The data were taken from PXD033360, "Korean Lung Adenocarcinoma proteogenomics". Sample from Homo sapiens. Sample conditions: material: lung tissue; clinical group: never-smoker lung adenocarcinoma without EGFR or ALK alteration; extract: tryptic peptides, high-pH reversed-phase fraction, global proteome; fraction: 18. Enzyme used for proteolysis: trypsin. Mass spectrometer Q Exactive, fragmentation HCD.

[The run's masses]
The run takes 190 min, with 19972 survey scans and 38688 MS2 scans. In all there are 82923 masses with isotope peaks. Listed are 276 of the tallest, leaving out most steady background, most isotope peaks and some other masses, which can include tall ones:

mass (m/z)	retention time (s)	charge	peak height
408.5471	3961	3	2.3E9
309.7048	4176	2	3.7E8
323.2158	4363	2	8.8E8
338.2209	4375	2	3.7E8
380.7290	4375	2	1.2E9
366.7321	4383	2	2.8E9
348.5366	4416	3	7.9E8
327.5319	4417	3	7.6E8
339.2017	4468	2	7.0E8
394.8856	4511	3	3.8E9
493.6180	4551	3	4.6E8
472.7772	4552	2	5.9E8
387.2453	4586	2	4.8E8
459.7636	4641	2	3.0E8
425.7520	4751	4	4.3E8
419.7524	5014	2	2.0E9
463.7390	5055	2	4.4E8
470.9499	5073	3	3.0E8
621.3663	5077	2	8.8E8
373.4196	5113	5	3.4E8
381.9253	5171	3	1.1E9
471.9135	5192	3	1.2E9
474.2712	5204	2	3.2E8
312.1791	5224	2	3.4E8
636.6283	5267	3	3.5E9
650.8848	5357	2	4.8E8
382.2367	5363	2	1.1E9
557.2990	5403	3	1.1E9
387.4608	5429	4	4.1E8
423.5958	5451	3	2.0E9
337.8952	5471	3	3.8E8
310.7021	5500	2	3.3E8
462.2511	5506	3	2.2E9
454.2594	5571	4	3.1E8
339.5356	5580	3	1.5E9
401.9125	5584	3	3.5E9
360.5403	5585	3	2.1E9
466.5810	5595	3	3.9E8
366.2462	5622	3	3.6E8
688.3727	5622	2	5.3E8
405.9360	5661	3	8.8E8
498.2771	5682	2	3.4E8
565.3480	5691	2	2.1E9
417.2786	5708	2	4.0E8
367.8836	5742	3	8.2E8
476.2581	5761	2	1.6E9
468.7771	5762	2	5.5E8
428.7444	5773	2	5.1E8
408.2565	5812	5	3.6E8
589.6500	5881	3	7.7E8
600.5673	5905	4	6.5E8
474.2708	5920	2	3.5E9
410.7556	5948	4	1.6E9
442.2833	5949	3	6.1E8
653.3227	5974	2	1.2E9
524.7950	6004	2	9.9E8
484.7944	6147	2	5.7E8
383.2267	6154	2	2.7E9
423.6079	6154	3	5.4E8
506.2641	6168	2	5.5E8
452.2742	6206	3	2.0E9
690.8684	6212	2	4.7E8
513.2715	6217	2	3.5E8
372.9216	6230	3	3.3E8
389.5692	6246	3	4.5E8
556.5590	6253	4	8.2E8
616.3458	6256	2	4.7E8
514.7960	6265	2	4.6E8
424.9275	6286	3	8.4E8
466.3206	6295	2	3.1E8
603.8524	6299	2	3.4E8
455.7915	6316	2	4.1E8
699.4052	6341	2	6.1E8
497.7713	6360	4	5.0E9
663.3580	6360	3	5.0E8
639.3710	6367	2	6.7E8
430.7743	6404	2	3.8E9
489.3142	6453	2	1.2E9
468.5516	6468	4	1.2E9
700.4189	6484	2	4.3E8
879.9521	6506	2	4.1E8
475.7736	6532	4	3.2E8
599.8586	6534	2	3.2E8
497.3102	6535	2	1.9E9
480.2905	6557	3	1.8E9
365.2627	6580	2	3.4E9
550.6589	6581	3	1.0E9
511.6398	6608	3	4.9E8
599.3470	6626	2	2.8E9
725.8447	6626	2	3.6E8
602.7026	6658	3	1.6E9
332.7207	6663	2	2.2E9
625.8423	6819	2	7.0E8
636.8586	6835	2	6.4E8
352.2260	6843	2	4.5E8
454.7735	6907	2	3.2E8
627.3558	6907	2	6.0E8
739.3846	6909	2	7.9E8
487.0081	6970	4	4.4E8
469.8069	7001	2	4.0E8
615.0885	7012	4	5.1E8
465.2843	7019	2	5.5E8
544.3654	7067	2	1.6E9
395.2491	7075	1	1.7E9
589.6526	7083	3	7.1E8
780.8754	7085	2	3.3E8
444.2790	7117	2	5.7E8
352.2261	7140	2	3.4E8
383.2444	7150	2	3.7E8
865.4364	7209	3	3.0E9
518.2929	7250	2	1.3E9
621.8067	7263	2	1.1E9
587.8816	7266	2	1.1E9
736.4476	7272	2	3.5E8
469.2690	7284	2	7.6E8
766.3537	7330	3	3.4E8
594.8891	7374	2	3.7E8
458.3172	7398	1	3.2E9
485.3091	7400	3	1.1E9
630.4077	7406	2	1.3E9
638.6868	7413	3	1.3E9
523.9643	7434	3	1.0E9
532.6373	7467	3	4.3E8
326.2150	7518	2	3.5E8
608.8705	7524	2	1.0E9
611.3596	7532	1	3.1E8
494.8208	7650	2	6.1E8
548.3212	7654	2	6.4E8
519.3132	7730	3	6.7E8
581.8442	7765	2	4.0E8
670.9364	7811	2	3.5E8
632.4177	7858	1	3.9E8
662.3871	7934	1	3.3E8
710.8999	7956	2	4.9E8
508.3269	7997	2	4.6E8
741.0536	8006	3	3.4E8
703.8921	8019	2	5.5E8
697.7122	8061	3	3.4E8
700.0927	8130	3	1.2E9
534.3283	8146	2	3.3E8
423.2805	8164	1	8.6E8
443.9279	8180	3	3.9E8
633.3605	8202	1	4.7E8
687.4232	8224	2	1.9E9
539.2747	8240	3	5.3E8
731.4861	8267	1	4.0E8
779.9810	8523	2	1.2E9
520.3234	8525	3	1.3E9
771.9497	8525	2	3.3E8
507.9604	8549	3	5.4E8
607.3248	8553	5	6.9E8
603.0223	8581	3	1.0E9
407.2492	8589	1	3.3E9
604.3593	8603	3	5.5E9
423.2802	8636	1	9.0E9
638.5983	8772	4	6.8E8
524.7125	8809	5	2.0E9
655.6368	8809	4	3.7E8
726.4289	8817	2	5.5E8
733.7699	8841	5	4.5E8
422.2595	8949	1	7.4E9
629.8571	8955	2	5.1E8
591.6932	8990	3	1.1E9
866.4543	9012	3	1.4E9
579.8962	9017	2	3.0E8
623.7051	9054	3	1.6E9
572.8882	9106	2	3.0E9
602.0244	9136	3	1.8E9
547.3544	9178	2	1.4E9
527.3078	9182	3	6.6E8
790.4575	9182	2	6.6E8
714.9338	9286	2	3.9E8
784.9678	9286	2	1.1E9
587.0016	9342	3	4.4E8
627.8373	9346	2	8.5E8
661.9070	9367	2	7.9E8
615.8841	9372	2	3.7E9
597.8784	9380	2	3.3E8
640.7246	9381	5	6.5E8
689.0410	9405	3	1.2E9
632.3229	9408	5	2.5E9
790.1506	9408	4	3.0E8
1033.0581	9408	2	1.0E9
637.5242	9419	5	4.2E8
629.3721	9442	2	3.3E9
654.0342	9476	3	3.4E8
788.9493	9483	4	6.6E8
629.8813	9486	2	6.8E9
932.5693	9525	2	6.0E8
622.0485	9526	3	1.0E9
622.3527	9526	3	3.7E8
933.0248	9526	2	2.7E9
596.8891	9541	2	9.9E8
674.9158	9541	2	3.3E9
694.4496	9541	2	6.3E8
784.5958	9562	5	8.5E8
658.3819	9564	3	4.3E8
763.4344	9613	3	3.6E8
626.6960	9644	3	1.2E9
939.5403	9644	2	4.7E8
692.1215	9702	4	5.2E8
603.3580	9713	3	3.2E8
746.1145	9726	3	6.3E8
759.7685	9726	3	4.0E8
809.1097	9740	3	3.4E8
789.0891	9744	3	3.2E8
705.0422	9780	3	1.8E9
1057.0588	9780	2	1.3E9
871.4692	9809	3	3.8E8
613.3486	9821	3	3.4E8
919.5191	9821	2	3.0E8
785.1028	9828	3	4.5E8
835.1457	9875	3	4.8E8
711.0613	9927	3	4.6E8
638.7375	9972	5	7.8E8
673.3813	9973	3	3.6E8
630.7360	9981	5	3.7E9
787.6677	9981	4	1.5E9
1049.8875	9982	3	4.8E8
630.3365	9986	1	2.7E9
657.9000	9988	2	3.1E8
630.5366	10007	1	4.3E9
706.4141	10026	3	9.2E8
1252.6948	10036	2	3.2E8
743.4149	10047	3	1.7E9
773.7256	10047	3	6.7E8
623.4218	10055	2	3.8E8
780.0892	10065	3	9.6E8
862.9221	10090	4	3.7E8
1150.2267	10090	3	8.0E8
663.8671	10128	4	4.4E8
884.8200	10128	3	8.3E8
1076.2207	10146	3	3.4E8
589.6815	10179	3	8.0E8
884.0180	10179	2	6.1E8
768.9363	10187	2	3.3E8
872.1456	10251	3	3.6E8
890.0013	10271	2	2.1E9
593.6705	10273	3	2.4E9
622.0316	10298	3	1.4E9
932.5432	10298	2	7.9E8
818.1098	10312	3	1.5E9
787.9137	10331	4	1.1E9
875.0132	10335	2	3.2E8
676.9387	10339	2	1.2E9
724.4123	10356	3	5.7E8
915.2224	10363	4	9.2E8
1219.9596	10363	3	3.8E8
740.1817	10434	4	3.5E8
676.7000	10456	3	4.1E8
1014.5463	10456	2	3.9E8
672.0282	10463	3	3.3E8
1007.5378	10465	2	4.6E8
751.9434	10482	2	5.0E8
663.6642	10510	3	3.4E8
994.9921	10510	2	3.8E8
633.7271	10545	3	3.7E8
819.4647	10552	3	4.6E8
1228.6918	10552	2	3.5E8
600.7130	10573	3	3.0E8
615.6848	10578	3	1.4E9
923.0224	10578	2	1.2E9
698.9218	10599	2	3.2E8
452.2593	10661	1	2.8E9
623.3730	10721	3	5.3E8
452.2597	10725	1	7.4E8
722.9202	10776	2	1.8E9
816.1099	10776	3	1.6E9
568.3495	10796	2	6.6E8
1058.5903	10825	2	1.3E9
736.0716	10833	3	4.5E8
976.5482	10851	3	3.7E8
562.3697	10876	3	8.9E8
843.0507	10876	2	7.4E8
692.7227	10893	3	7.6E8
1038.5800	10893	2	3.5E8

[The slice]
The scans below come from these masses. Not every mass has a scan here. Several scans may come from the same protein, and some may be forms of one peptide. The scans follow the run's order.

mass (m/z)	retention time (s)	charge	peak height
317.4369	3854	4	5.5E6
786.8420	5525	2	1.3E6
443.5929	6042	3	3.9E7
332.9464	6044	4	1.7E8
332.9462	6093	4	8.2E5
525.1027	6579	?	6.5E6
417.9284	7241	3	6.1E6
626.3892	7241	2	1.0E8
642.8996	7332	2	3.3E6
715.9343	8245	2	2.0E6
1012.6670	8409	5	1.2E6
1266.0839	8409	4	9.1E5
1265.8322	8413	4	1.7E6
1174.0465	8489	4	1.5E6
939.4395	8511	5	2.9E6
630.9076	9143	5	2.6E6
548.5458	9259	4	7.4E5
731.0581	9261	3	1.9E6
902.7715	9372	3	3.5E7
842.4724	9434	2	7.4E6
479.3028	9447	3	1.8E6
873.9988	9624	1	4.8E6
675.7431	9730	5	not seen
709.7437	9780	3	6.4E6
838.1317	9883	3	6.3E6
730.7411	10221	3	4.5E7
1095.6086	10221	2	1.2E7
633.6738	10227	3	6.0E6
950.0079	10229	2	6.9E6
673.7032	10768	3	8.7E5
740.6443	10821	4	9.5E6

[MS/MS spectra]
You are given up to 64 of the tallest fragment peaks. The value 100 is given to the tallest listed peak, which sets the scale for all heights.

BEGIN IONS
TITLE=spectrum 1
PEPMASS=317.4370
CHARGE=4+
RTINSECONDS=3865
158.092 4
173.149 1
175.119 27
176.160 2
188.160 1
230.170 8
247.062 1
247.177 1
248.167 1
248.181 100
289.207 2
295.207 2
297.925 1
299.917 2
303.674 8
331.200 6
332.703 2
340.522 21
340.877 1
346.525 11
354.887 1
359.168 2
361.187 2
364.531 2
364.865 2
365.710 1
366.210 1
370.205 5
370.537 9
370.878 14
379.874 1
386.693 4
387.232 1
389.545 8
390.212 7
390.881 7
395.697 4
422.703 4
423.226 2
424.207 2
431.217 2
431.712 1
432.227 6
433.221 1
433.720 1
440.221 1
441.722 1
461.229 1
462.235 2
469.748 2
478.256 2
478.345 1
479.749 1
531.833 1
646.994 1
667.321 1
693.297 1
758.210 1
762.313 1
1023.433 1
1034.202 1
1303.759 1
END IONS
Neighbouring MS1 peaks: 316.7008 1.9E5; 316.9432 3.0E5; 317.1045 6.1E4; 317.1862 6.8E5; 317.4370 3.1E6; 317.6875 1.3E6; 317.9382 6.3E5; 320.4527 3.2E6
Leading candidate: unknown

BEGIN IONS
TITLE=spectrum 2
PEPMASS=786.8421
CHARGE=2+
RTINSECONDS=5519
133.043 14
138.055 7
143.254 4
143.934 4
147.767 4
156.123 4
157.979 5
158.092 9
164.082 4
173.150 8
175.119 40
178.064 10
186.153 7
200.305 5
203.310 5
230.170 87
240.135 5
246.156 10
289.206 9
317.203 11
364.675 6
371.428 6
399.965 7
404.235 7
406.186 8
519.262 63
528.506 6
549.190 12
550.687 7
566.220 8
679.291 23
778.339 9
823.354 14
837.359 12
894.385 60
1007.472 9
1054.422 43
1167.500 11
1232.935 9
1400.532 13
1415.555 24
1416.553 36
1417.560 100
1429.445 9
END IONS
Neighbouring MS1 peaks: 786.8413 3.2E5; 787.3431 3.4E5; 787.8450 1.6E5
Leading candidate: [TMT6plex]-SSDC[Carbamidomethyl]ASGLC[Carbamidomethyl]C[Carbamidomethyl]AR
Assignment confidence: almost certain, 99%
What each peak is: imm C(cam) (133.043), y1-NH3 (158.092), y1 (175.119), whole tag (230.170), y2 (246.156), a1 (289.206), b1 (317.203), b2 (404.235), y3 (406.186), b3 (519.262), y4-NH3 (549.190), y4 (566.220), b4 (679.291), parent-NH3 2+ (778.339), y7 (823.354), b6 (837.359), b7 (894.385), b8 (1007.472), y9 (1054.422), b9 (1167.500)

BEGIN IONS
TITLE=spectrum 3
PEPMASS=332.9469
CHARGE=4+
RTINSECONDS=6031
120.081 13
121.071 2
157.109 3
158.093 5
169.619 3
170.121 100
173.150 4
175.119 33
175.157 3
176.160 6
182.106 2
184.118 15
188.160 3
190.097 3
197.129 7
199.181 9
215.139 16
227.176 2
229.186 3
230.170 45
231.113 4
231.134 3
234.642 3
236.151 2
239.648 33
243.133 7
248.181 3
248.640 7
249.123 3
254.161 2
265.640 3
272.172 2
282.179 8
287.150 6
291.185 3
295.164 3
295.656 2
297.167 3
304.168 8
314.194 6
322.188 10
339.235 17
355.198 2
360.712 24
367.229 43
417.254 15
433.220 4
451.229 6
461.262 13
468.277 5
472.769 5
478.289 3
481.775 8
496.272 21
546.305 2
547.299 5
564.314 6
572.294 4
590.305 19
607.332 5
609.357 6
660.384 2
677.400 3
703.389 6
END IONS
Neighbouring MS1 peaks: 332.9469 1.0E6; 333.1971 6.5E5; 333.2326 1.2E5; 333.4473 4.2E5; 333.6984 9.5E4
Leading candidate: [TMT6plex]-HELIEFRR
Assignment confidence: almost certain, 99%
What each peak is: imm F (120.081), y1-H2O (157.109), y1-NH3 (158.093), y1 (175.119), b1 2+ (184.118), internal-LI-CO (199.181), internal-EL-CO (215.139), internal-LI (227.176), whole tag (230.170), y3-NH3 2+ (231.134), y3 2+ (239.648), internal-EL (243.133), b2 2+ (248.640), y4-H2O 2+ (295.164), y4-NH3 2+ (295.656), y4 2+ (304.168), y2-NH3 (314.194), a1 (339.235), y5 2+ (360.712), b1 (367.229), y6 2+ (417.254), internal-EFR (433.220), y3-NH3 (461.262), a2 (468.277), y7-H2O 2+ (472.769), y3 (478.289), y7 2+ (481.775), b2 (496.272), internal-IEFR (546.305), y4-NH3 (590.305), y4 (607.332), b3 (609.357), y5-NH3 (703.389)

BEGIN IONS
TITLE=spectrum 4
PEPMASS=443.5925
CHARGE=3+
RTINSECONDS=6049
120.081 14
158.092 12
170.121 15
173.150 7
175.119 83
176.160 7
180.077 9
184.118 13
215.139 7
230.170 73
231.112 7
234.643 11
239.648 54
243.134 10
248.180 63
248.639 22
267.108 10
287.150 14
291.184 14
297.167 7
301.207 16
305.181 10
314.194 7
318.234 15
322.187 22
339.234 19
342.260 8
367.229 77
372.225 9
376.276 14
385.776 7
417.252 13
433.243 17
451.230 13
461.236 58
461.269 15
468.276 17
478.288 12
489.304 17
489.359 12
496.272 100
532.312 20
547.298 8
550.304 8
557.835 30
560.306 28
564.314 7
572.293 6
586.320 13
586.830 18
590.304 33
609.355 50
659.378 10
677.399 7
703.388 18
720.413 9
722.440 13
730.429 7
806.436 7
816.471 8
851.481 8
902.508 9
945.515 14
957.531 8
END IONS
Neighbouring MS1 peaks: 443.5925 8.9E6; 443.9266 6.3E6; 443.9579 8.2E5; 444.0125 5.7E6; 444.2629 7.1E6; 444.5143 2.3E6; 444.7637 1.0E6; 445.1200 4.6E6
Same neutral mass as scan 3, at another charge and at about the same time. Recurring here: that scan's b1 2+, b2, b2 2+, b3, y1, y3, y3 2+ and y6 2+.
Leading candidate: [TMT6plex]-HELIEFRR
Assignment confidence: almost certain, 99%
What each peak is: imm F (120.081), y1-NH3 (158.092), y1 (175.119), b1 2+ (184.118), internal-EL-CO (215.139), whole tag (230.170), y3 2+ (239.648), internal-EL (243.134), b2 2+ (248.639), b3 2+ (305.181), y2-NH3 (314.194), a1 (339.234), b1 (367.229), y6 2+ (417.252), a2 (468.276), y3 (478.288), b2 (496.272), y4-NH3 (590.304), b3 (609.355), y5-NH3 (703.388), y5 (720.413), b4 (722.440), y6-NH3 (816.471), b5 (851.481), y7-NH3 (945.515)

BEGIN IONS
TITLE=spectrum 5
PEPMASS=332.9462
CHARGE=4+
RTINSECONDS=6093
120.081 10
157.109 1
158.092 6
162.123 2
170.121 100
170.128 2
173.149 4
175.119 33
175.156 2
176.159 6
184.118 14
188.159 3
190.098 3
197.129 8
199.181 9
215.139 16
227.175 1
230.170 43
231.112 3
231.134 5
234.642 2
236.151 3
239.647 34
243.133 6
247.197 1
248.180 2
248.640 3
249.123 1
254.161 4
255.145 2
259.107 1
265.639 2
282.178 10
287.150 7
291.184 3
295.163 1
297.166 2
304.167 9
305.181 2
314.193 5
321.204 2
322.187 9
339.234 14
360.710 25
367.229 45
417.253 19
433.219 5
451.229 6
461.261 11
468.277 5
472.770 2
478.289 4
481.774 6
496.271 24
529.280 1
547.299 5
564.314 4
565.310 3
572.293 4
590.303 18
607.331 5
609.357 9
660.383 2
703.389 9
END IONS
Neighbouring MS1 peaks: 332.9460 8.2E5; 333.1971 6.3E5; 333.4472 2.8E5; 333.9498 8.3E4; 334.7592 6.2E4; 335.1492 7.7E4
Same neutral mass as scan 4, at another charge. Shared peaks include that scan's b2, b2 2+, b3, b3 2+, y1, y3, y3 2+ and y6 2+.
Leading candidate: [TMT6plex]-HELIEFRR
Assignment confidence: almost certain, 99%
What each peak is: imm F (120.081), y1-H2O (157.109), y1-NH3 (158.092), y1 (175.119), b1 2+ (184.118), internal-LI-CO (199.181), internal-EL-CO (215.139), internal-LI (227.175), whole tag (230.170), y3-NH3 2+ (231.134), y3 2+ (239.647), internal-EL (243.133), b2 2+ (248.640), y4-H2O 2+ (295.163), y4 2+ (304.167), b3 2+ (305.181), y2-NH3 (314.193), a1 (339.234), y5 2+ (360.710), b1 (367.229), y6 2+ (417.253), internal-EFR (433.219), y3-NH3 (461.261), a2 (468.277), y7-H2O 2+ (472.770), y3 (478.289), y7 2+ (481.774), b2 (496.271), y4-NH3 (590.303), y4 (607.331), b3 (609.357), y5-NH3 (703.389)

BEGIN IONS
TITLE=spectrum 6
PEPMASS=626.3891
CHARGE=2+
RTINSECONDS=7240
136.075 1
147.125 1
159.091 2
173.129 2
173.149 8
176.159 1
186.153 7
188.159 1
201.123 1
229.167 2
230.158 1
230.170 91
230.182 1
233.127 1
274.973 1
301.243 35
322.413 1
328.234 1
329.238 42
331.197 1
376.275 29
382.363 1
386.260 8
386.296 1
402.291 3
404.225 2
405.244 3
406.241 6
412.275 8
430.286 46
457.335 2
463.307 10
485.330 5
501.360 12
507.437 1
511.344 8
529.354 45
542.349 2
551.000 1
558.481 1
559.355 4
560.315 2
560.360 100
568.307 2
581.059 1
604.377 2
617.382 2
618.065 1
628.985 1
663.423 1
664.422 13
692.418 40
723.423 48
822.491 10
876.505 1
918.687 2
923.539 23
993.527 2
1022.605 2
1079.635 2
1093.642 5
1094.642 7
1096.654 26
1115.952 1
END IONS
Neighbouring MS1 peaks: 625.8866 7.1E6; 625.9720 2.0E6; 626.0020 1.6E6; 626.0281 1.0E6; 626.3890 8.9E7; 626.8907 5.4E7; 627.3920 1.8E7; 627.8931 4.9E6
Leading candidate: [TMT6plex]-VTVYPSK[TMT6plex]
Assignment confidence: almost certain, 99%
What each peak is: imm Y (136.075), internal-TV-CO (173.129), internal-TV (201.123), whole tag (230.170), a1 (301.243), b1 (329.238), y1 (376.275), a2 (402.291), b2-H2O (412.275), b2 (430.286), y2 (463.307), a3 (501.360), b3-H2O (511.344), b3 (529.354), y3-H2O (542.349), y3 (560.360), parent-H2O 2+ (617.382), a4 (664.422), b4 (692.418), y4 (723.423), y5 (822.491), b6 (876.505), y6 (923.539)

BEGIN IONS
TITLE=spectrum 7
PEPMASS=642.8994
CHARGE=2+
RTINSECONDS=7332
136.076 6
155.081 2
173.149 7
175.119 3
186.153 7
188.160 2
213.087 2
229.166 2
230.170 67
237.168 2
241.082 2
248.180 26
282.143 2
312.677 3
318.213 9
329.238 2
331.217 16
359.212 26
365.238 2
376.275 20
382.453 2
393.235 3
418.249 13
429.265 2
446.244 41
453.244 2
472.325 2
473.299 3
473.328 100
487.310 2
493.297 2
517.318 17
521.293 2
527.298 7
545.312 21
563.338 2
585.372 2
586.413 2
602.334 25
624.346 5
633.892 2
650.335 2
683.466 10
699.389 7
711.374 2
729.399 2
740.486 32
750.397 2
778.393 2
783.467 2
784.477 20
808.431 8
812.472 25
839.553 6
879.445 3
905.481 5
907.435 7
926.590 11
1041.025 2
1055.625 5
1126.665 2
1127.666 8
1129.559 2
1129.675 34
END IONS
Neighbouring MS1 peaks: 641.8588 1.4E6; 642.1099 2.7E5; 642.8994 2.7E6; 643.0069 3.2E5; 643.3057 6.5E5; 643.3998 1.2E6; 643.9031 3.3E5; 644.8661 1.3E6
Leading candidate: [TMT6plex]-ESVGPLPK[TMT6plex]
Assignment confidence: almost certain, 99%
What each peak is: internal-GP (155.081), whole tag (230.170), a1 (331.217), b1 (359.212), y1 (376.275), a2 (418.249), b2 (446.244), y2 (473.328), a3 (517.318), b3-H2O (527.298), b3 (545.312), y3 (586.413), b4 (602.334), parent-H2O 2+ (633.892), y4 (683.466), b5 (699.389), y5 (740.486), a6 (784.477), b6 (812.472), y6 (839.553), y7 (926.590)

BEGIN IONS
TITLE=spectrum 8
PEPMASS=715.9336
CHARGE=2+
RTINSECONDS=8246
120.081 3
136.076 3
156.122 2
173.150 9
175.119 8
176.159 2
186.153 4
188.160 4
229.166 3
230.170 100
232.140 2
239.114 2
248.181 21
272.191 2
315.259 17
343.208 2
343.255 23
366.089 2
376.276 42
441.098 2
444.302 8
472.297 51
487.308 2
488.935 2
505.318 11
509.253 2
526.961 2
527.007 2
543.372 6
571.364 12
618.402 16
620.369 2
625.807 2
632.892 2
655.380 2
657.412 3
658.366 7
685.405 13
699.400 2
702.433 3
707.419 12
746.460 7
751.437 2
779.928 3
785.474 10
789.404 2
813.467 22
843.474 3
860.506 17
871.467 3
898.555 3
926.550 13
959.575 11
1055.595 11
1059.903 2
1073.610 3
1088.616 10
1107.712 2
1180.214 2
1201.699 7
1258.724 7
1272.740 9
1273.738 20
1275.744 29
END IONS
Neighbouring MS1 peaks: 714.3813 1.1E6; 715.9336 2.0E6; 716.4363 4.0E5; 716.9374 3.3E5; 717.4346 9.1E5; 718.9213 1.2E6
Leading candidate: [TMT6plex]-LEVNQLEK[TMT6plex]
Assignment confidence: almost certain, 99%
What each peak is: whole tag (230.170), a1 (315.259), b1 (343.255), y1 (376.276), a2 (444.302), b2 (472.297), y2-H2O (487.308), y2 (505.318), a3 (543.372), b3 (571.364), y3 (618.402), a4 (657.412), b4 (685.405), parent-NH3 2+ (707.419), y4 (746.460), a5 (785.474), b5 (813.467), y5-NH3 (843.474), y5 (860.506), a6 (898.555), b6 (926.550), y6 (959.575), b7 (1055.595), y7 (1088.616)

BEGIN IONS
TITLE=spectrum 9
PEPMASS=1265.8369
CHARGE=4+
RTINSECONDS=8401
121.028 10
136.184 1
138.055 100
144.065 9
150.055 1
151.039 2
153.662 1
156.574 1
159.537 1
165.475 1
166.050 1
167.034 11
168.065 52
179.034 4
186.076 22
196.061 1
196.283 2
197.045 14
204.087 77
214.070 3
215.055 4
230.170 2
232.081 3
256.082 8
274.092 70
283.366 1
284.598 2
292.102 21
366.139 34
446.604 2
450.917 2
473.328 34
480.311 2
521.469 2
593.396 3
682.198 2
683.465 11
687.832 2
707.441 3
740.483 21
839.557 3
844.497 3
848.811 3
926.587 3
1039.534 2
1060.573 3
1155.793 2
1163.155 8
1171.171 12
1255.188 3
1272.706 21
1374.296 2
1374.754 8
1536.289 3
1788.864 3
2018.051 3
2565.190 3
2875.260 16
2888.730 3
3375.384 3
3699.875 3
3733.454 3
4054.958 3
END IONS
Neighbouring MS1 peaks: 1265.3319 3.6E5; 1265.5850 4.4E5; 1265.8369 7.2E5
Leading candidate: [TMT6plex]-LHINHNNLTESVGPLPK[TMT6plex], glycosylated (about 2718 Da of glycan, composition uncertain), taking the precursor as the M+1 isotope peak
Assignment confidence: highly likely, 90%
What each peak is: ox HexNAc fragment (138.055), ox HexNAc fragment (144.065), ox HexNAc-2H2O (168.065), ox HexNAc-H2O (186.076), ox HexNAc (204.087), whole tag (230.170), ox HexHexNAc (366.139), y2 (473.328), b2 (480.311), b3 (593.396), y4 (683.465), b4 (707.441), y5 (740.483), y6 (839.557), b5 (844.497), Y1 3+ (848.811), y7 (926.587), Y0 2+ (1171.171), Y1 2+ (1272.706), Y4 2+ (1536.289)

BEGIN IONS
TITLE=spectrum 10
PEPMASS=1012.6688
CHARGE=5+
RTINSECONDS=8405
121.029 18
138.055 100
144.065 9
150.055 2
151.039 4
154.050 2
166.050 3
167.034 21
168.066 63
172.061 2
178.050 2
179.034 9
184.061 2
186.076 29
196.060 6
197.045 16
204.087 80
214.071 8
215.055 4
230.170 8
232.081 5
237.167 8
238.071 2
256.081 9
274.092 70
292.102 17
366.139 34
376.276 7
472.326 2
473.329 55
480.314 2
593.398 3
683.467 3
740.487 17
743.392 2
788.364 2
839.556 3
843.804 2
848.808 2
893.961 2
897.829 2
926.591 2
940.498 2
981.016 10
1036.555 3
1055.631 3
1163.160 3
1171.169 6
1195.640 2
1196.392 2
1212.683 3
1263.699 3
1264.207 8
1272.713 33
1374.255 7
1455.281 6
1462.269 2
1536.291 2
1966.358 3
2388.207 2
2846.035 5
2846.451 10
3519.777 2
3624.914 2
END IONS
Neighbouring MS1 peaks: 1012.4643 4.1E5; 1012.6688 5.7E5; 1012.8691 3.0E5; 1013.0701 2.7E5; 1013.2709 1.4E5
Leading candidate: [TMT6plex]-LHINHNNLTESVGPLPK[TMT6plex], glycosylated (about 2718 Da of glycan, composition uncertain)
Assignment confidence: highly likely, 90%
What each peak is: ox HexNAc fragment (138.055), ox HexNAc fragment (144.065), ox HexNAc-2H2O (168.066), ox HexNAc-H2O (186.076), ox HexNAc (204.087), whole tag (230.170), y2 2+ (237.167), ox HexHexNAc (366.139), y1 (376.276), y2 (473.329), b2 (480.314), b3 (593.398), y4 (683.467), y5 (740.487), b11-NH3 2+ (743.392), y6 (839.556), Y1 3+ (848.808), y7 (926.591), y8 (1055.631), Y0 2+ (1171.169), Y1 2+ (1272.713), Y2 2+ (1374.255), Y3 2+ (1455.281)

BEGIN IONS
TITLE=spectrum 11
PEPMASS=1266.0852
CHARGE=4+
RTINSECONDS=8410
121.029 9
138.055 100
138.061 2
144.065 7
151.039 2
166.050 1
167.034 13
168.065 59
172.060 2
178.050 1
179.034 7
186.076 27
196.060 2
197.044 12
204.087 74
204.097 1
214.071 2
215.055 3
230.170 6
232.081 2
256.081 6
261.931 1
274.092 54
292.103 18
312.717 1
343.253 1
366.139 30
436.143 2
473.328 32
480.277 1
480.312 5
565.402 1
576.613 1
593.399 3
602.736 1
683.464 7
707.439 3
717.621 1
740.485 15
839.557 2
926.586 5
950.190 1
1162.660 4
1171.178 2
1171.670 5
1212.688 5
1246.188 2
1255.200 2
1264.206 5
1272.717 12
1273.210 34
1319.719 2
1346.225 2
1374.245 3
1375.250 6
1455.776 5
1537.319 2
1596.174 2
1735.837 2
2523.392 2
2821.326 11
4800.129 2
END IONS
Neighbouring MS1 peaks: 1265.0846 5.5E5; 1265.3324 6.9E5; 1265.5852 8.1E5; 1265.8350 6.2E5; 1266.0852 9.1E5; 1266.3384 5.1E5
Leading candidate: [TMT6plex]-LHINHNNLTESVGPLPK[TMT6plex] carrying about 2718 Da of N-glycan of unsettled composition, taking the precursor as the M+2 isotope peak
Assignment confidence: highly likely, 90%
What each peak is: ox HexNAc fragment (138.055), ox HexNAc fragment (144.065), ox HexNAc-2H2O (168.065), ox HexNAc-H2O (186.076), ox HexNAc (204.087), whole tag (230.170), b1 (343.253), ox HexHexNAc (366.139), y2 (473.328), b2 (480.312), a3 (565.402), b3 (593.399), y4 (683.464), b4 (707.439), y5 (740.485), y6 (839.557), y7 (926.586), Y0 2+ (1171.178), Y0 2+ iso1 (1171.670), Y1 2+ (1272.717), Y1 2+ iso1 (1273.210), Y2 2+ (1374.245)

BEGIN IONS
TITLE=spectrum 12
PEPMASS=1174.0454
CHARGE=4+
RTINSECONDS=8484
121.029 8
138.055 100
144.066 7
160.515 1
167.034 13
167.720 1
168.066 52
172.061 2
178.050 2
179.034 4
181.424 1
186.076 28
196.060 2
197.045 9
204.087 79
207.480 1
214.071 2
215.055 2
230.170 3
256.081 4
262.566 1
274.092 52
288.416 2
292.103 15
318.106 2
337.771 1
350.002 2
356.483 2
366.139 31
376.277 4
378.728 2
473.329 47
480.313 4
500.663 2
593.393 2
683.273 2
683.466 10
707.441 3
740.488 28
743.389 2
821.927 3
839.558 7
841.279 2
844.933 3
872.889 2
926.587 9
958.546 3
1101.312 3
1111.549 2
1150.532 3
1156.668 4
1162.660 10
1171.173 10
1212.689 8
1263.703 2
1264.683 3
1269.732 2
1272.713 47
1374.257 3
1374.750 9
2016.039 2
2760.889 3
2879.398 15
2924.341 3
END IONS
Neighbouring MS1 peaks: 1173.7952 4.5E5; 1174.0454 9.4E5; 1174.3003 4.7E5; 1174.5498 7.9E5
Leading candidate: [TMT6plex]-LHINHNNLTESVGPLPK[TMT6plex] plus an N-glycan near 2352 Da; its composition is open
Assignment confidence: highly likely, 90%
What each peak is: ox HexNAc fragment (138.055), ox HexNAc fragment (144.066), ox HexNAc-2H2O (168.066), ox HexNAc-H2O (186.076), ox HexNAc (204.087), whole tag (230.170), ox NeuAc-H2O (274.092), ox NeuAc (292.103), ox HexHexNAc (366.139), y1 (376.277), y2 (473.329), b2 (480.313), b3 (593.393), y4 (683.466), b4 (707.441), y5 (740.488), b11-NH3 2+ (743.389), y6 (839.558), y7 (926.587), b6 (958.546), y9 (1156.668), Y0 2+ (1171.173), Y1 2+ (1272.713), Y2 2+ (1374.257), Y2 2+ iso1 (1374.750)

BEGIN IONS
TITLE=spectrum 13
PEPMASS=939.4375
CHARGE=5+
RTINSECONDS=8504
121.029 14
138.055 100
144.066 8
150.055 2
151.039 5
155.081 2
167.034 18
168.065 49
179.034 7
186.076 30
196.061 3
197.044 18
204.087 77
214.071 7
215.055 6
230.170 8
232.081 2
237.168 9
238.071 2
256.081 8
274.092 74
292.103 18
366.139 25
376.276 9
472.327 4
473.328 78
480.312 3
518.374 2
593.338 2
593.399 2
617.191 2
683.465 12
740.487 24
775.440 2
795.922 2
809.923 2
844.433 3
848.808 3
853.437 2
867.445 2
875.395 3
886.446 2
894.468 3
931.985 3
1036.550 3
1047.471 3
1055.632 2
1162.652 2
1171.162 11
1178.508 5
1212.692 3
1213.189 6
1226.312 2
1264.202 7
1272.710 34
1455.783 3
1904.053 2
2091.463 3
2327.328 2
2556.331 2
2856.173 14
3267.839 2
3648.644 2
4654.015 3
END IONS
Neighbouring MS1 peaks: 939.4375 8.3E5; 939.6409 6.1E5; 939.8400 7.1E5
Leading candidate: no confident match

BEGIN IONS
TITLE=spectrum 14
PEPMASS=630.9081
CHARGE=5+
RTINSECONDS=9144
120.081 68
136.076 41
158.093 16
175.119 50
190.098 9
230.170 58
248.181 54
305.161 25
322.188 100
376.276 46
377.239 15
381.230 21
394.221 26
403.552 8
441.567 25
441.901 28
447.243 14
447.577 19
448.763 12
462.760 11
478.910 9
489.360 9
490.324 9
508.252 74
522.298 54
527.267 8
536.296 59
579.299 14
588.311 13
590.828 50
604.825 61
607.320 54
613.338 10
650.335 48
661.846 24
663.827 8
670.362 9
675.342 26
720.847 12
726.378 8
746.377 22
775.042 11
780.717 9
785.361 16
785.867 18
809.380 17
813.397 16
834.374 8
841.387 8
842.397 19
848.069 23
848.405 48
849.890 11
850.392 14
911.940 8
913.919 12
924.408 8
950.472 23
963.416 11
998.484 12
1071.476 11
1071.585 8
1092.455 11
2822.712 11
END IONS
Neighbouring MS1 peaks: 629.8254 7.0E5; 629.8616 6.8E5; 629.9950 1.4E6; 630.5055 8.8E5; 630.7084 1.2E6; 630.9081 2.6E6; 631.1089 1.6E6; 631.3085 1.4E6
Leading candidate: [TMT6plex]-FLDRYFYNQEESVRFDSDVGEFR at M+3
Assignment confidence: more likely than not, 80%
Competing matches: [TMT6plex]-FLDRYFYN[Deamidated]QEESVRFDSDVGEFR at M+2 [less likely, 20%]
The 1 Da shift has two readings: isotope or deamidation.
What each peak is for the leading candidate: imm F (120.081), imm Y (136.076), y1-NH3 (158.093), y1 (175.119), whole tag (230.170), y2-NH3 (305.161), y2 (322.188), b1 (377.239), b4 2+ (381.230), b5 2+ (462.760), b2 (490.324), y4 (508.252), b6 2+ (536.296), y5 (607.320), y11 2+ (663.827), y7 (809.380), y8 (924.408), y9 (1071.476), b6 (1071.585)

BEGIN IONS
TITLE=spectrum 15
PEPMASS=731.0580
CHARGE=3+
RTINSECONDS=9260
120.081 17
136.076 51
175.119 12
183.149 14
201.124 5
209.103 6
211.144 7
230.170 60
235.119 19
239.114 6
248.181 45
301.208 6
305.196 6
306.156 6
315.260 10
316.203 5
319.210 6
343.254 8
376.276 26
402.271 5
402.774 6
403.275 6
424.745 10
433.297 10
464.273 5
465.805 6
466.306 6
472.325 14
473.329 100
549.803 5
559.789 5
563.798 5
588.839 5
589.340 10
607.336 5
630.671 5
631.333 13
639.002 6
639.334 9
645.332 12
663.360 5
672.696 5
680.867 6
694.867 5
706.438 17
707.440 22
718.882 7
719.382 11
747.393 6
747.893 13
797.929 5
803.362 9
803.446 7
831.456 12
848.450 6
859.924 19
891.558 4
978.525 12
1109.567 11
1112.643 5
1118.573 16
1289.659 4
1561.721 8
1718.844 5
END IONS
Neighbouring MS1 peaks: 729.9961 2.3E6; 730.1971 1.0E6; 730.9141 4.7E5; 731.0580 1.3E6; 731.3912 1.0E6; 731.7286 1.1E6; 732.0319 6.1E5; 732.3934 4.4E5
Leading candidate: [TMT6plex]-AYLRDFMYVSQDPK[TMT6plex]
Assignment confidence: almost certain, 99%
What each peak is: imm F (120.081), imm Y (136.076), whole tag (230.170), b1 (301.208), y1 (376.276), b5 2+ (424.745), b2 (464.273), y2 (473.329), b7 2+ (563.798), b8 2+ (645.332), b9 2+ (694.867), y5 (803.446), b5-NH3 (831.456), b12 2+ (859.924), b6-NH3 (978.525), b7-NH3 (1109.567), b8 (1289.659), b12 (1718.844)

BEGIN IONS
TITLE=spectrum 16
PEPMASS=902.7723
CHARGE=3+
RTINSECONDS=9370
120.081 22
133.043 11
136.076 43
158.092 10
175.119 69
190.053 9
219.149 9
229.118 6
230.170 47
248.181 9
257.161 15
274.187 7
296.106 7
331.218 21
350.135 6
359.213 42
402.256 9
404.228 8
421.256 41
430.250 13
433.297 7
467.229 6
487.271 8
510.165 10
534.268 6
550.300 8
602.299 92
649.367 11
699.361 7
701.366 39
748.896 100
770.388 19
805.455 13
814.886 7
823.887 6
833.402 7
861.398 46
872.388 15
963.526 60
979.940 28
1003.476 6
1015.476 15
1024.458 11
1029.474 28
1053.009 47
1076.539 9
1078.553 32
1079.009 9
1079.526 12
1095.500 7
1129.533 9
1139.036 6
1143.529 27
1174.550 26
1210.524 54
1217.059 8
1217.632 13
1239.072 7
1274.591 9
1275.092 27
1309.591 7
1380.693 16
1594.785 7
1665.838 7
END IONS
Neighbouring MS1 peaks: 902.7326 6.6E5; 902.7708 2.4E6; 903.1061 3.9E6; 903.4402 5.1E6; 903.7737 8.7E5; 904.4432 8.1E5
Leading candidate: [TMT6plex]-EAGDVC[Carbamidomethyl]YADVYRDGTGVVEFVR
Assignment confidence: almost certain, 99%
What each peak is: imm F (120.081), imm C(cam) (133.043), imm Y (136.076), y1-NH3 (158.092), y1 (175.119), internal-VE (229.118), whole tag (230.170), y2-NH3 (257.161), y2 (274.187), a1 (331.218), internal-YAD (350.135), b1 (359.213), a2 (402.256), y3-NH3 (404.228), y3 (421.256), b2 (430.250), b3 (487.271), internal-C[Carbamidomethyl]YAD (510.165), internal-DVYR (534.268), y4 (550.300), b4 (602.299), y5 (649.367), y12 2+ (699.361), b5 (701.366), y13 2+ (748.896), y7 (805.455), b12 2+ (814.886), a6 (833.402), b6 (861.398), b13 2+ (872.388), y9 (963.526), b16 2+ (979.940), y17 2+ (1003.476), b7 (1024.458), b17 2+ (1029.474), y18 2+ (1053.009), y10 (1078.553), b18 2+ (1079.009), b8 (1095.500), y20 2+ (1139.036), b19 2+ (1143.529), y21 2+ (1174.550), b9 (1210.524), b20 2+ (1217.059), y11-NH3 (1217.632), b10 (1309.591), y12-NH3 (1380.693), y14-NH3 (1594.785)

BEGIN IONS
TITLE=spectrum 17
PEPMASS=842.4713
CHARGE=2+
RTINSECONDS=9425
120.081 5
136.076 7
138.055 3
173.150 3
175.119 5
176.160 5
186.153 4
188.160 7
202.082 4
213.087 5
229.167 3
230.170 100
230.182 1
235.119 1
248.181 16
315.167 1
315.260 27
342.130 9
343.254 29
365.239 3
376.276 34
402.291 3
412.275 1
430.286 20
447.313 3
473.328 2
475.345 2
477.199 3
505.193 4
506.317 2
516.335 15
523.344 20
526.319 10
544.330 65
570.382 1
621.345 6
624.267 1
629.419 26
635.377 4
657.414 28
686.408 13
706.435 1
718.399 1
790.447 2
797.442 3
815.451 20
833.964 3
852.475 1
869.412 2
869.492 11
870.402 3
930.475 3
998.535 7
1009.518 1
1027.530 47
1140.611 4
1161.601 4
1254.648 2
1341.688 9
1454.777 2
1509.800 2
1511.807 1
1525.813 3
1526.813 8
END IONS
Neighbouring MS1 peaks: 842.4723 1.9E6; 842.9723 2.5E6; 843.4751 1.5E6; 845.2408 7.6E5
Leading candidate: [TMT6plex]-ISNIPDEYFK[TMT6plex]
Assignment confidence: almost certain, 99%
What each peak is: imm F (120.081), imm Y (136.076), internal-SN (202.082), internal-PD (213.087), whole tag (230.170), internal-SNI (315.167), a1 (315.260), internal-PDE (342.130), b1 (343.254), y1 (376.276), a2 (402.291), b2-H2O (412.275), b2 (430.286), internal-PDEY (505.193), y2-NH3 (506.317), a3 (516.335), y2 (523.344), b3-H2O (526.319), b3 (544.330), a4 (629.419), b4 (657.414), y3 (686.408), y4-H2O (797.442), y4 (815.451), parent-NH3 2+ (833.964), b6-NH3 (852.475), b6 (869.492), y5 (930.475), b7 (998.535), y6-H2O (1009.518), y6 (1027.530), y7 (1140.611), b8 (1161.601), y8 (1254.648), y9 (1341.688)

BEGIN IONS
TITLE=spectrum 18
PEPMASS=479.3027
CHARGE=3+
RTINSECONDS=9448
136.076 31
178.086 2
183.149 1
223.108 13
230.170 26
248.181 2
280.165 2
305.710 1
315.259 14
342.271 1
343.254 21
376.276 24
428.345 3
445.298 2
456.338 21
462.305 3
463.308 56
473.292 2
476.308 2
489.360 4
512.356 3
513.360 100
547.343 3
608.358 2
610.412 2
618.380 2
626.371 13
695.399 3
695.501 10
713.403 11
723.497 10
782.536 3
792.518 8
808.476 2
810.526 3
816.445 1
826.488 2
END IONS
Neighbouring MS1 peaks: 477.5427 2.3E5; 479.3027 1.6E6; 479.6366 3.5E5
Leading candidate: [TMT6plex]-ILGPLSYSK[TMT6plex]
Assignment confidence: almost certain, 99%
What each peak is: imm Y (136.076), whole tag (230.170), a1 (315.259), b1 (343.254), y1 (376.276), a2 (428.345), y2-H2O (445.298), b2 (456.338), y2 (463.308), b3 (513.360), y3-H2O (608.358), b4 (610.412), y3 (626.371), y4-H2O (695.399), a5 (695.501), y4 (713.403), b5 (723.497), a6 (782.536), b6-H2O (792.518), y5-H2O (808.476), b6 (810.526), y5 (826.488)

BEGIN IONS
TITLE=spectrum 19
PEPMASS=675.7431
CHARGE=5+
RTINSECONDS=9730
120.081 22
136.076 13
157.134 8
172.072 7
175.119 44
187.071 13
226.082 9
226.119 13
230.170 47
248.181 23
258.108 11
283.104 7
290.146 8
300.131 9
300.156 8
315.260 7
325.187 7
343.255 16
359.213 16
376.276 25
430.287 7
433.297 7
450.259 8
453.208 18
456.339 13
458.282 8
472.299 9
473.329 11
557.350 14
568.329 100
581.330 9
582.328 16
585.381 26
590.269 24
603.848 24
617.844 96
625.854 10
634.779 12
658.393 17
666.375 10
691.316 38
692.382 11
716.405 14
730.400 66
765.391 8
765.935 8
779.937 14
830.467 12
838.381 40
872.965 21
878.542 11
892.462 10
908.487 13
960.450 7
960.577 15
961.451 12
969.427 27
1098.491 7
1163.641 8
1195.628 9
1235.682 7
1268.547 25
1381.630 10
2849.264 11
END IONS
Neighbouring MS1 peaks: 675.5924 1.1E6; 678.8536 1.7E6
Leading candidate: [TMT6plex]-LLEMNLM[Oxidation]HAPQVADAILGNQMFTHYDR at M+1
Assignment confidence: more likely than not, 80%
Competing matches: [TMT6plex]-LLEMNLMHAP[Oxidation]QVADAILGNQMFTHYDR at M+1 [less likely, 10%]; [TMT6plex]-LLEM[Oxidation]NLMHAPQVADAILGNQMFTHYDR at M+1 [less likely, 5%]
Too few site-determining ions to place the modification firmly.
What each peak is for the leading candidate: imm F (120.081), imm Y (136.076), y1 (175.119), whole tag (230.170), internal-ADA (258.108), y2 (290.146), internal-GNQ (300.131), internal-DAI (300.156), a1 (315.260), internal-PQV (325.187), b1 (343.255), y3 (453.208), b2 (456.339), b3 (585.381), y4 (590.269), y10 2+ (634.779), y5 (691.316), b5 (830.467), y6 (838.381), y7 (969.427), b8-CH4SO (1163.641), y10 (1268.547), y11 (1381.630)

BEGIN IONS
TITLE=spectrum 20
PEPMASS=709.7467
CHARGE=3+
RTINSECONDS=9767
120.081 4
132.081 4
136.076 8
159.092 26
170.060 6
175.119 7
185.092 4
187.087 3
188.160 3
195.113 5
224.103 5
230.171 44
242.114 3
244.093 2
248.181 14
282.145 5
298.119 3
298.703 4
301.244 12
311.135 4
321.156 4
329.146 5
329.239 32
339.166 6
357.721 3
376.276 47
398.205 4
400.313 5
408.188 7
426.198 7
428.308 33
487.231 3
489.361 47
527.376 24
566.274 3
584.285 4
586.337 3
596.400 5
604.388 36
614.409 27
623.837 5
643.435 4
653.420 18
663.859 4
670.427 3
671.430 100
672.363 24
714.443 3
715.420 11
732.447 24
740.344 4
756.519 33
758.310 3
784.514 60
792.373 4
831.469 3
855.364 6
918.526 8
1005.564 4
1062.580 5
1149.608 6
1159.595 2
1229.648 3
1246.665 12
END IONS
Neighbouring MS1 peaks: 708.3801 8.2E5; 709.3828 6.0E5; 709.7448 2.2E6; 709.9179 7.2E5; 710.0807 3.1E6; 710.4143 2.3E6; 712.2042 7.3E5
Leading candidate: [TMT6plex]-VVVSGLPPSGSWQDLK[TMT6plex]
Assignment confidence: almost certain, 99%
What each peak is: imm W (159.092), internal-PS (185.092), internal-PP (195.113), internal-PSG-H2O (224.103), whole tag (230.171), internal-PSG (242.114), internal-QD (244.093), internal-PPS (282.145), a1 (301.244), internal-PSGS (329.146), b1 (329.239), internal-PPSG (339.166), y4-H2O 2+ (357.721), y1 (376.276), a2 (400.313), internal-PPSGS (426.198), b2 (428.308), y2 (489.361), b3 (527.376), b4-H2O (596.400), y3 (604.388), b4 (614.409), y9 2+ (623.837), a5 (643.435), b5-H2O (653.420), b5 (671.430), y10 2+ (672.363), y4-H2O (714.443), y4-NH3 (715.420), y4 (732.447), a6 (756.519), b6 (784.514), y5 (918.526), y6 (1005.564), y7 (1062.580), y8 (1149.608), y9-NH3 (1229.648), y9 (1246.665)

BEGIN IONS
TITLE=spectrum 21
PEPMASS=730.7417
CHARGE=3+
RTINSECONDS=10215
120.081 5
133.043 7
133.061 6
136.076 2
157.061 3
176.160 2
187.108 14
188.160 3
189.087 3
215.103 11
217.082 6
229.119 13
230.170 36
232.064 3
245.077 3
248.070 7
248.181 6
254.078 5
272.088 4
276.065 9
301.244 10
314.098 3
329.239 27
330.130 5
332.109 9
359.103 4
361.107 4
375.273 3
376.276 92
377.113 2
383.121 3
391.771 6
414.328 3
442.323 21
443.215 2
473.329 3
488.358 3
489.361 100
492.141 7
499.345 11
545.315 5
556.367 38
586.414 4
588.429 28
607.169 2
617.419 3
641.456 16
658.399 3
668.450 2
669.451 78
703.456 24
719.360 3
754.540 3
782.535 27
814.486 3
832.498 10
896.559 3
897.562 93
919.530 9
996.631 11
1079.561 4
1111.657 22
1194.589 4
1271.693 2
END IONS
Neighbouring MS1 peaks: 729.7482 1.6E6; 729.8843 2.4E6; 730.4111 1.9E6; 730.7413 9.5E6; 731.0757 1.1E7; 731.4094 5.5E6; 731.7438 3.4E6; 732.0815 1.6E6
Leading candidate: [TMT6plex]-VIGGLLDVDC[Carbamidomethyl]SEDVIK[TMT6plex]
Assignment confidence: almost certain, 99%
What each peak is: imm C(cam) (133.043), internal-DV-CO (187.108), internal-SE-CO (189.087), internal-DV (215.103), internal-SE (217.082), internal-LD (229.119), whole tag (230.170), internal-ED (245.077), internal-C[Carbamidomethyl]S (248.070), internal-DC[Carbamidomethyl] (276.065), a1 (301.244), internal-SED-H2O (314.098), b1 (329.239), internal-DVD (330.130), internal-SED (332.109), internal-C[Carbamidomethyl]SE-H2O (359.103), y1 (376.276), internal-C[Carbamidomethyl]SE (377.113), a2 (414.328), b2 (442.323), internal-LDVD (443.215), y2 (489.361), internal-DC[Carbamidomethyl]SE (492.141), b3 (499.345), b4 (556.367), y3 (588.429), a5 (641.456), b5 (669.451), y4 (703.456), a6 (754.540), b6 (782.535), y5-H2O (814.486), y5 (832.498), b7 (897.562), y6 (919.530), b8 (996.631), y7 (1079.561), b9 (1111.657), y8 (1194.589), b10 (1271.693)

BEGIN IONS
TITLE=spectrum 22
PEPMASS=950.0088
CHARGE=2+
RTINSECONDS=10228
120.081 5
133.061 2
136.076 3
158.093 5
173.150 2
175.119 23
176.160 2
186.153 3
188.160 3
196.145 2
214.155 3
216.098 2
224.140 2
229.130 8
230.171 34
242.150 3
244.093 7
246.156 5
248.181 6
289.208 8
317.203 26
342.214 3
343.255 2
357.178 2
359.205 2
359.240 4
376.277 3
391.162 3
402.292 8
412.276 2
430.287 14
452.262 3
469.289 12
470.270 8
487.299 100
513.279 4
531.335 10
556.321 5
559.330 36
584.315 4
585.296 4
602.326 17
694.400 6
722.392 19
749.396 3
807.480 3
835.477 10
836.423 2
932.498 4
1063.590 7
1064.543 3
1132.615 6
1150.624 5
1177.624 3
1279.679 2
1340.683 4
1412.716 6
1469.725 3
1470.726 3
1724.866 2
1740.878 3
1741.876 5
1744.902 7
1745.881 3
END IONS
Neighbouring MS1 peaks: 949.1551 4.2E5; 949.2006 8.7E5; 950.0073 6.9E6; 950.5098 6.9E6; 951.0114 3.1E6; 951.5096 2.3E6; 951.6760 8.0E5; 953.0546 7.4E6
Leading candidate: [TMT6plex]-SLEYLDLSFN[Deamidated]QIAR
Assignment confidence: almost certain, 99%
What each peak is: imm F (120.081), imm Y (136.076), y1-NH3 (158.093), y1 (175.119), internal-QI-CO (214.155), internal-N[Deamidated]Q-CO (216.098), y2-NH3 (229.130), whole tag (230.171), internal-QI (242.150), internal-N[Deamidated]Q (244.093), y2 (246.156), a1 (289.208), b1 (317.203), y3-NH3 (342.214), internal-N[Deamidated]QI (357.178), y3 (359.240), internal-FN[Deamidated]Q (391.162), a2 (402.292), b2-H2O (412.276), b2 (430.287), y4-H2O (469.289), y4-NH3 (470.270), y4 (487.299), a3 (531.335), b3 (559.330), y5-NH3 (585.296), y5 (602.326), a4 (694.400), b4 (722.392), y6 (749.396), a5 (807.480), b5 (835.477), y7 (836.423), b6-H2O (932.498), b7 (1063.590), y9 (1064.543), b8-H2O (1132.615), b8 (1150.624), y10 (1177.624), b9-H2O (1279.679), y11 (1340.683), b10 (1412.716), y12 (1469.725), y12 iso1 (1470.726)

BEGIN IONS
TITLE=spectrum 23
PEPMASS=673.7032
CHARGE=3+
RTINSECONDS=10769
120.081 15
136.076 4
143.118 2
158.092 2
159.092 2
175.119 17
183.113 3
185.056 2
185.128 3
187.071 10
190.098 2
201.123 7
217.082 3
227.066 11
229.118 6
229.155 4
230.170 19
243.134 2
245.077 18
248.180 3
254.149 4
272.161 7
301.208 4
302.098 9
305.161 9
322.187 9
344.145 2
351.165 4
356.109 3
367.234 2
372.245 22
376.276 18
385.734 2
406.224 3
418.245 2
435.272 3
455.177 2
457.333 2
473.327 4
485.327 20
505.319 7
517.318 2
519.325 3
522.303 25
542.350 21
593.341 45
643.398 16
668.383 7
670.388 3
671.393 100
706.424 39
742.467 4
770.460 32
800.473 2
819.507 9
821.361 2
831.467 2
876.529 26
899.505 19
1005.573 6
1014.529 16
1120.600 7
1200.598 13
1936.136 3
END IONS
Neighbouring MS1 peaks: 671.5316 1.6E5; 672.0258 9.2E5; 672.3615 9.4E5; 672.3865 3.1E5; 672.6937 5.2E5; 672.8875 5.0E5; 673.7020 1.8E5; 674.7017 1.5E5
Leading candidate: [TMT6plex]-AALGEVEDEGLLASLFR
Assignment confidence: almost certain, 99%
What each peak is: imm F (120.081), y1-NH3 (158.092), y1 (175.119), internal-SL-H2O (183.113), internal-AL (185.128), internal-GE (187.071), internal-SL (201.123), internal-ED-CO (217.082), internal-ED-H2O (227.066), internal-EV (229.118), whole tag (230.170), internal-ED (245.077), internal-LAS-H2O (254.149), internal-LAS (272.161), b1 (301.208), internal-DEG (302.098), y2-NH3 (305.161), y2 (322.187), internal-VED (344.145), b2 (372.245), y3-NH3 (418.245), y3 (435.272), a3 (457.333), b3 (485.327), y4 (522.303), b4 (542.350), y5 (593.341), a5 (643.398), b5 (671.393), y6 (706.424), a6 (742.467), b6 (770.460), y7 (819.507), y8 (876.529), b7 (899.505), y9 (1005.573), b8 (1014.529), y10 (1120.600), b10 (1200.598)

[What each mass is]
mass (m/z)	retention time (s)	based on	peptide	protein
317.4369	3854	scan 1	unknown	-
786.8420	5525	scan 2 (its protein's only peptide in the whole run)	[TMT6plex]-SSDC[Carbamidomethyl]ASGLC[Carbamidomethyl]C[Carbamidomethyl]AR	DKK1 (rests on one peptide)
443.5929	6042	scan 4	[TMT6plex]-HELIEFRR	CLTC
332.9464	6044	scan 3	[TMT6plex]-HELIEFRR	CLTC
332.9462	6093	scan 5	[TMT6plex]-HELIEFRR	CLTC
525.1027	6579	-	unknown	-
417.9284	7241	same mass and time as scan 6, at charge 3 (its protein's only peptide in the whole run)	[TMT6plex]-VTVYPSK[TMT6plex]	HLA-DRB1 (or a close relative) (rests on one peptide)
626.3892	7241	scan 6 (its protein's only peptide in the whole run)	[TMT6plex]-VTVYPSK[TMT6plex]	HLA-DRB1 (or a close relative) (rests on one peptide)
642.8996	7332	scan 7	[TMT6plex]-ESVGPLPK[TMT6plex]	LUM
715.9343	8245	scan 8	[TMT6plex]-LEVNQLEK[TMT6plex]	LUM
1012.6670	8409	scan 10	[TMT6plex]-LHINHNNLTESVGPLPK[TMT6plex] carrying about 2718 Da of N-glycan of unsettled composition	LUM
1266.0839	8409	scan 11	[TMT6plex]-LHINHNNLTESVGPLPK[TMT6plex] with an N-glycan of about 2718 Da, composition not settled, taking the precursor as the M+2 isotope peak	LUM
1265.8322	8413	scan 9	[TMT6plex]-LHINHNNLTESVGPLPK[TMT6plex] with an N-glycan of about 2718 Da, composition not settled, taking the precursor as the M+1 isotope peak	LUM
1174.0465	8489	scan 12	[TMT6plex]-LHINHNNLTESVGPLPK[TMT6plex] carrying about 2352 Da of N-glycan of unsettled composition	LUM
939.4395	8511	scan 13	unknown	-
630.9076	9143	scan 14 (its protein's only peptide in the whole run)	[TMT6plex]-FLDRYFYNQEESVRFDSDVGEFR at M+3 (uncertain)	HLA-DRB1 (rests on one peptide)
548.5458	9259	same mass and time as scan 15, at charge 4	[TMT6plex]-AYLRDFMYVSQDPK[TMT6plex]	HADHB
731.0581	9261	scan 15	[TMT6plex]-AYLRDFMYVSQDPK[TMT6plex]	HADHB
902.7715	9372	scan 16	[TMT6plex]-EAGDVC[Carbamidomethyl]YADVYRDGTGVVEFVR	SRSF1
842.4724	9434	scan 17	[TMT6plex]-ISNIPDEYFK[TMT6plex]	LUM
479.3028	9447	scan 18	[TMT6plex]-ILGPLSYSK[TMT6plex]	LUM
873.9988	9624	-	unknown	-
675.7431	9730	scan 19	[TMT6plex]-LLEMNLM[Oxidation]HAPQVADAILGNQMFTHYDR at M+1 (site uncertain)	CLTC
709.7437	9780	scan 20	[TMT6plex]-VVVSGLPPSGSWQDLK[TMT6plex]	SRSF1
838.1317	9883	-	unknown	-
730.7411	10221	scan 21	[TMT6plex]-VIGGLLDVDC[Carbamidomethyl]SEDVIK[TMT6plex]	CLTC
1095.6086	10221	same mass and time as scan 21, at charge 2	[TMT6plex]-VIGGLLDVDC[Carbamidomethyl]SEDVIK[TMT6plex]	CLTC
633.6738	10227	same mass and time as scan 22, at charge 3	[TMT6plex]-SLEYLDLSFN[Deamidated]QIAR	LUM
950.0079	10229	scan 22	[TMT6plex]-SLEYLDLSFN[Deamidated]QIAR	LUM
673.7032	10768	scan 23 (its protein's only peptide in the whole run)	[TMT6plex]-AALGEVEDEGLLASLFR	COG8 (rests on one peptide)
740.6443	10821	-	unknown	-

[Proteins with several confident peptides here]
- Scans 3, 4, 5, 19 and 21: 3 peptides of Clathrin heavy chain 1 (CLTC, Q00610). These scans cover residues 584-610, 815-830 and 1502-1509 of its 1675 residues.
- Scans 6 and 14: 2 peptides of HLA class II histocompatibility antigen, DRB1 beta chain (HLA-DRB1, P01911). These scans cover residues 55-77 and 128-134 of its 266 residues. 1 of the peptides could also come from a close relative.
- Scans 7, 8, 9, 10, 11, 12, 17, 18 and 22: 6 peptides of Lumican (LUM, P51884). These scans cover residues 121-137, 185-198, 217-226, 281-288 and 297-305 of its 338 residues.
- Scans 16 and 20: 2 peptides of Serine/arginine-rich splicing factor 1 (SRSF1, Q07955). These scans cover residues 123-138 and 143-164 of its 248 residues.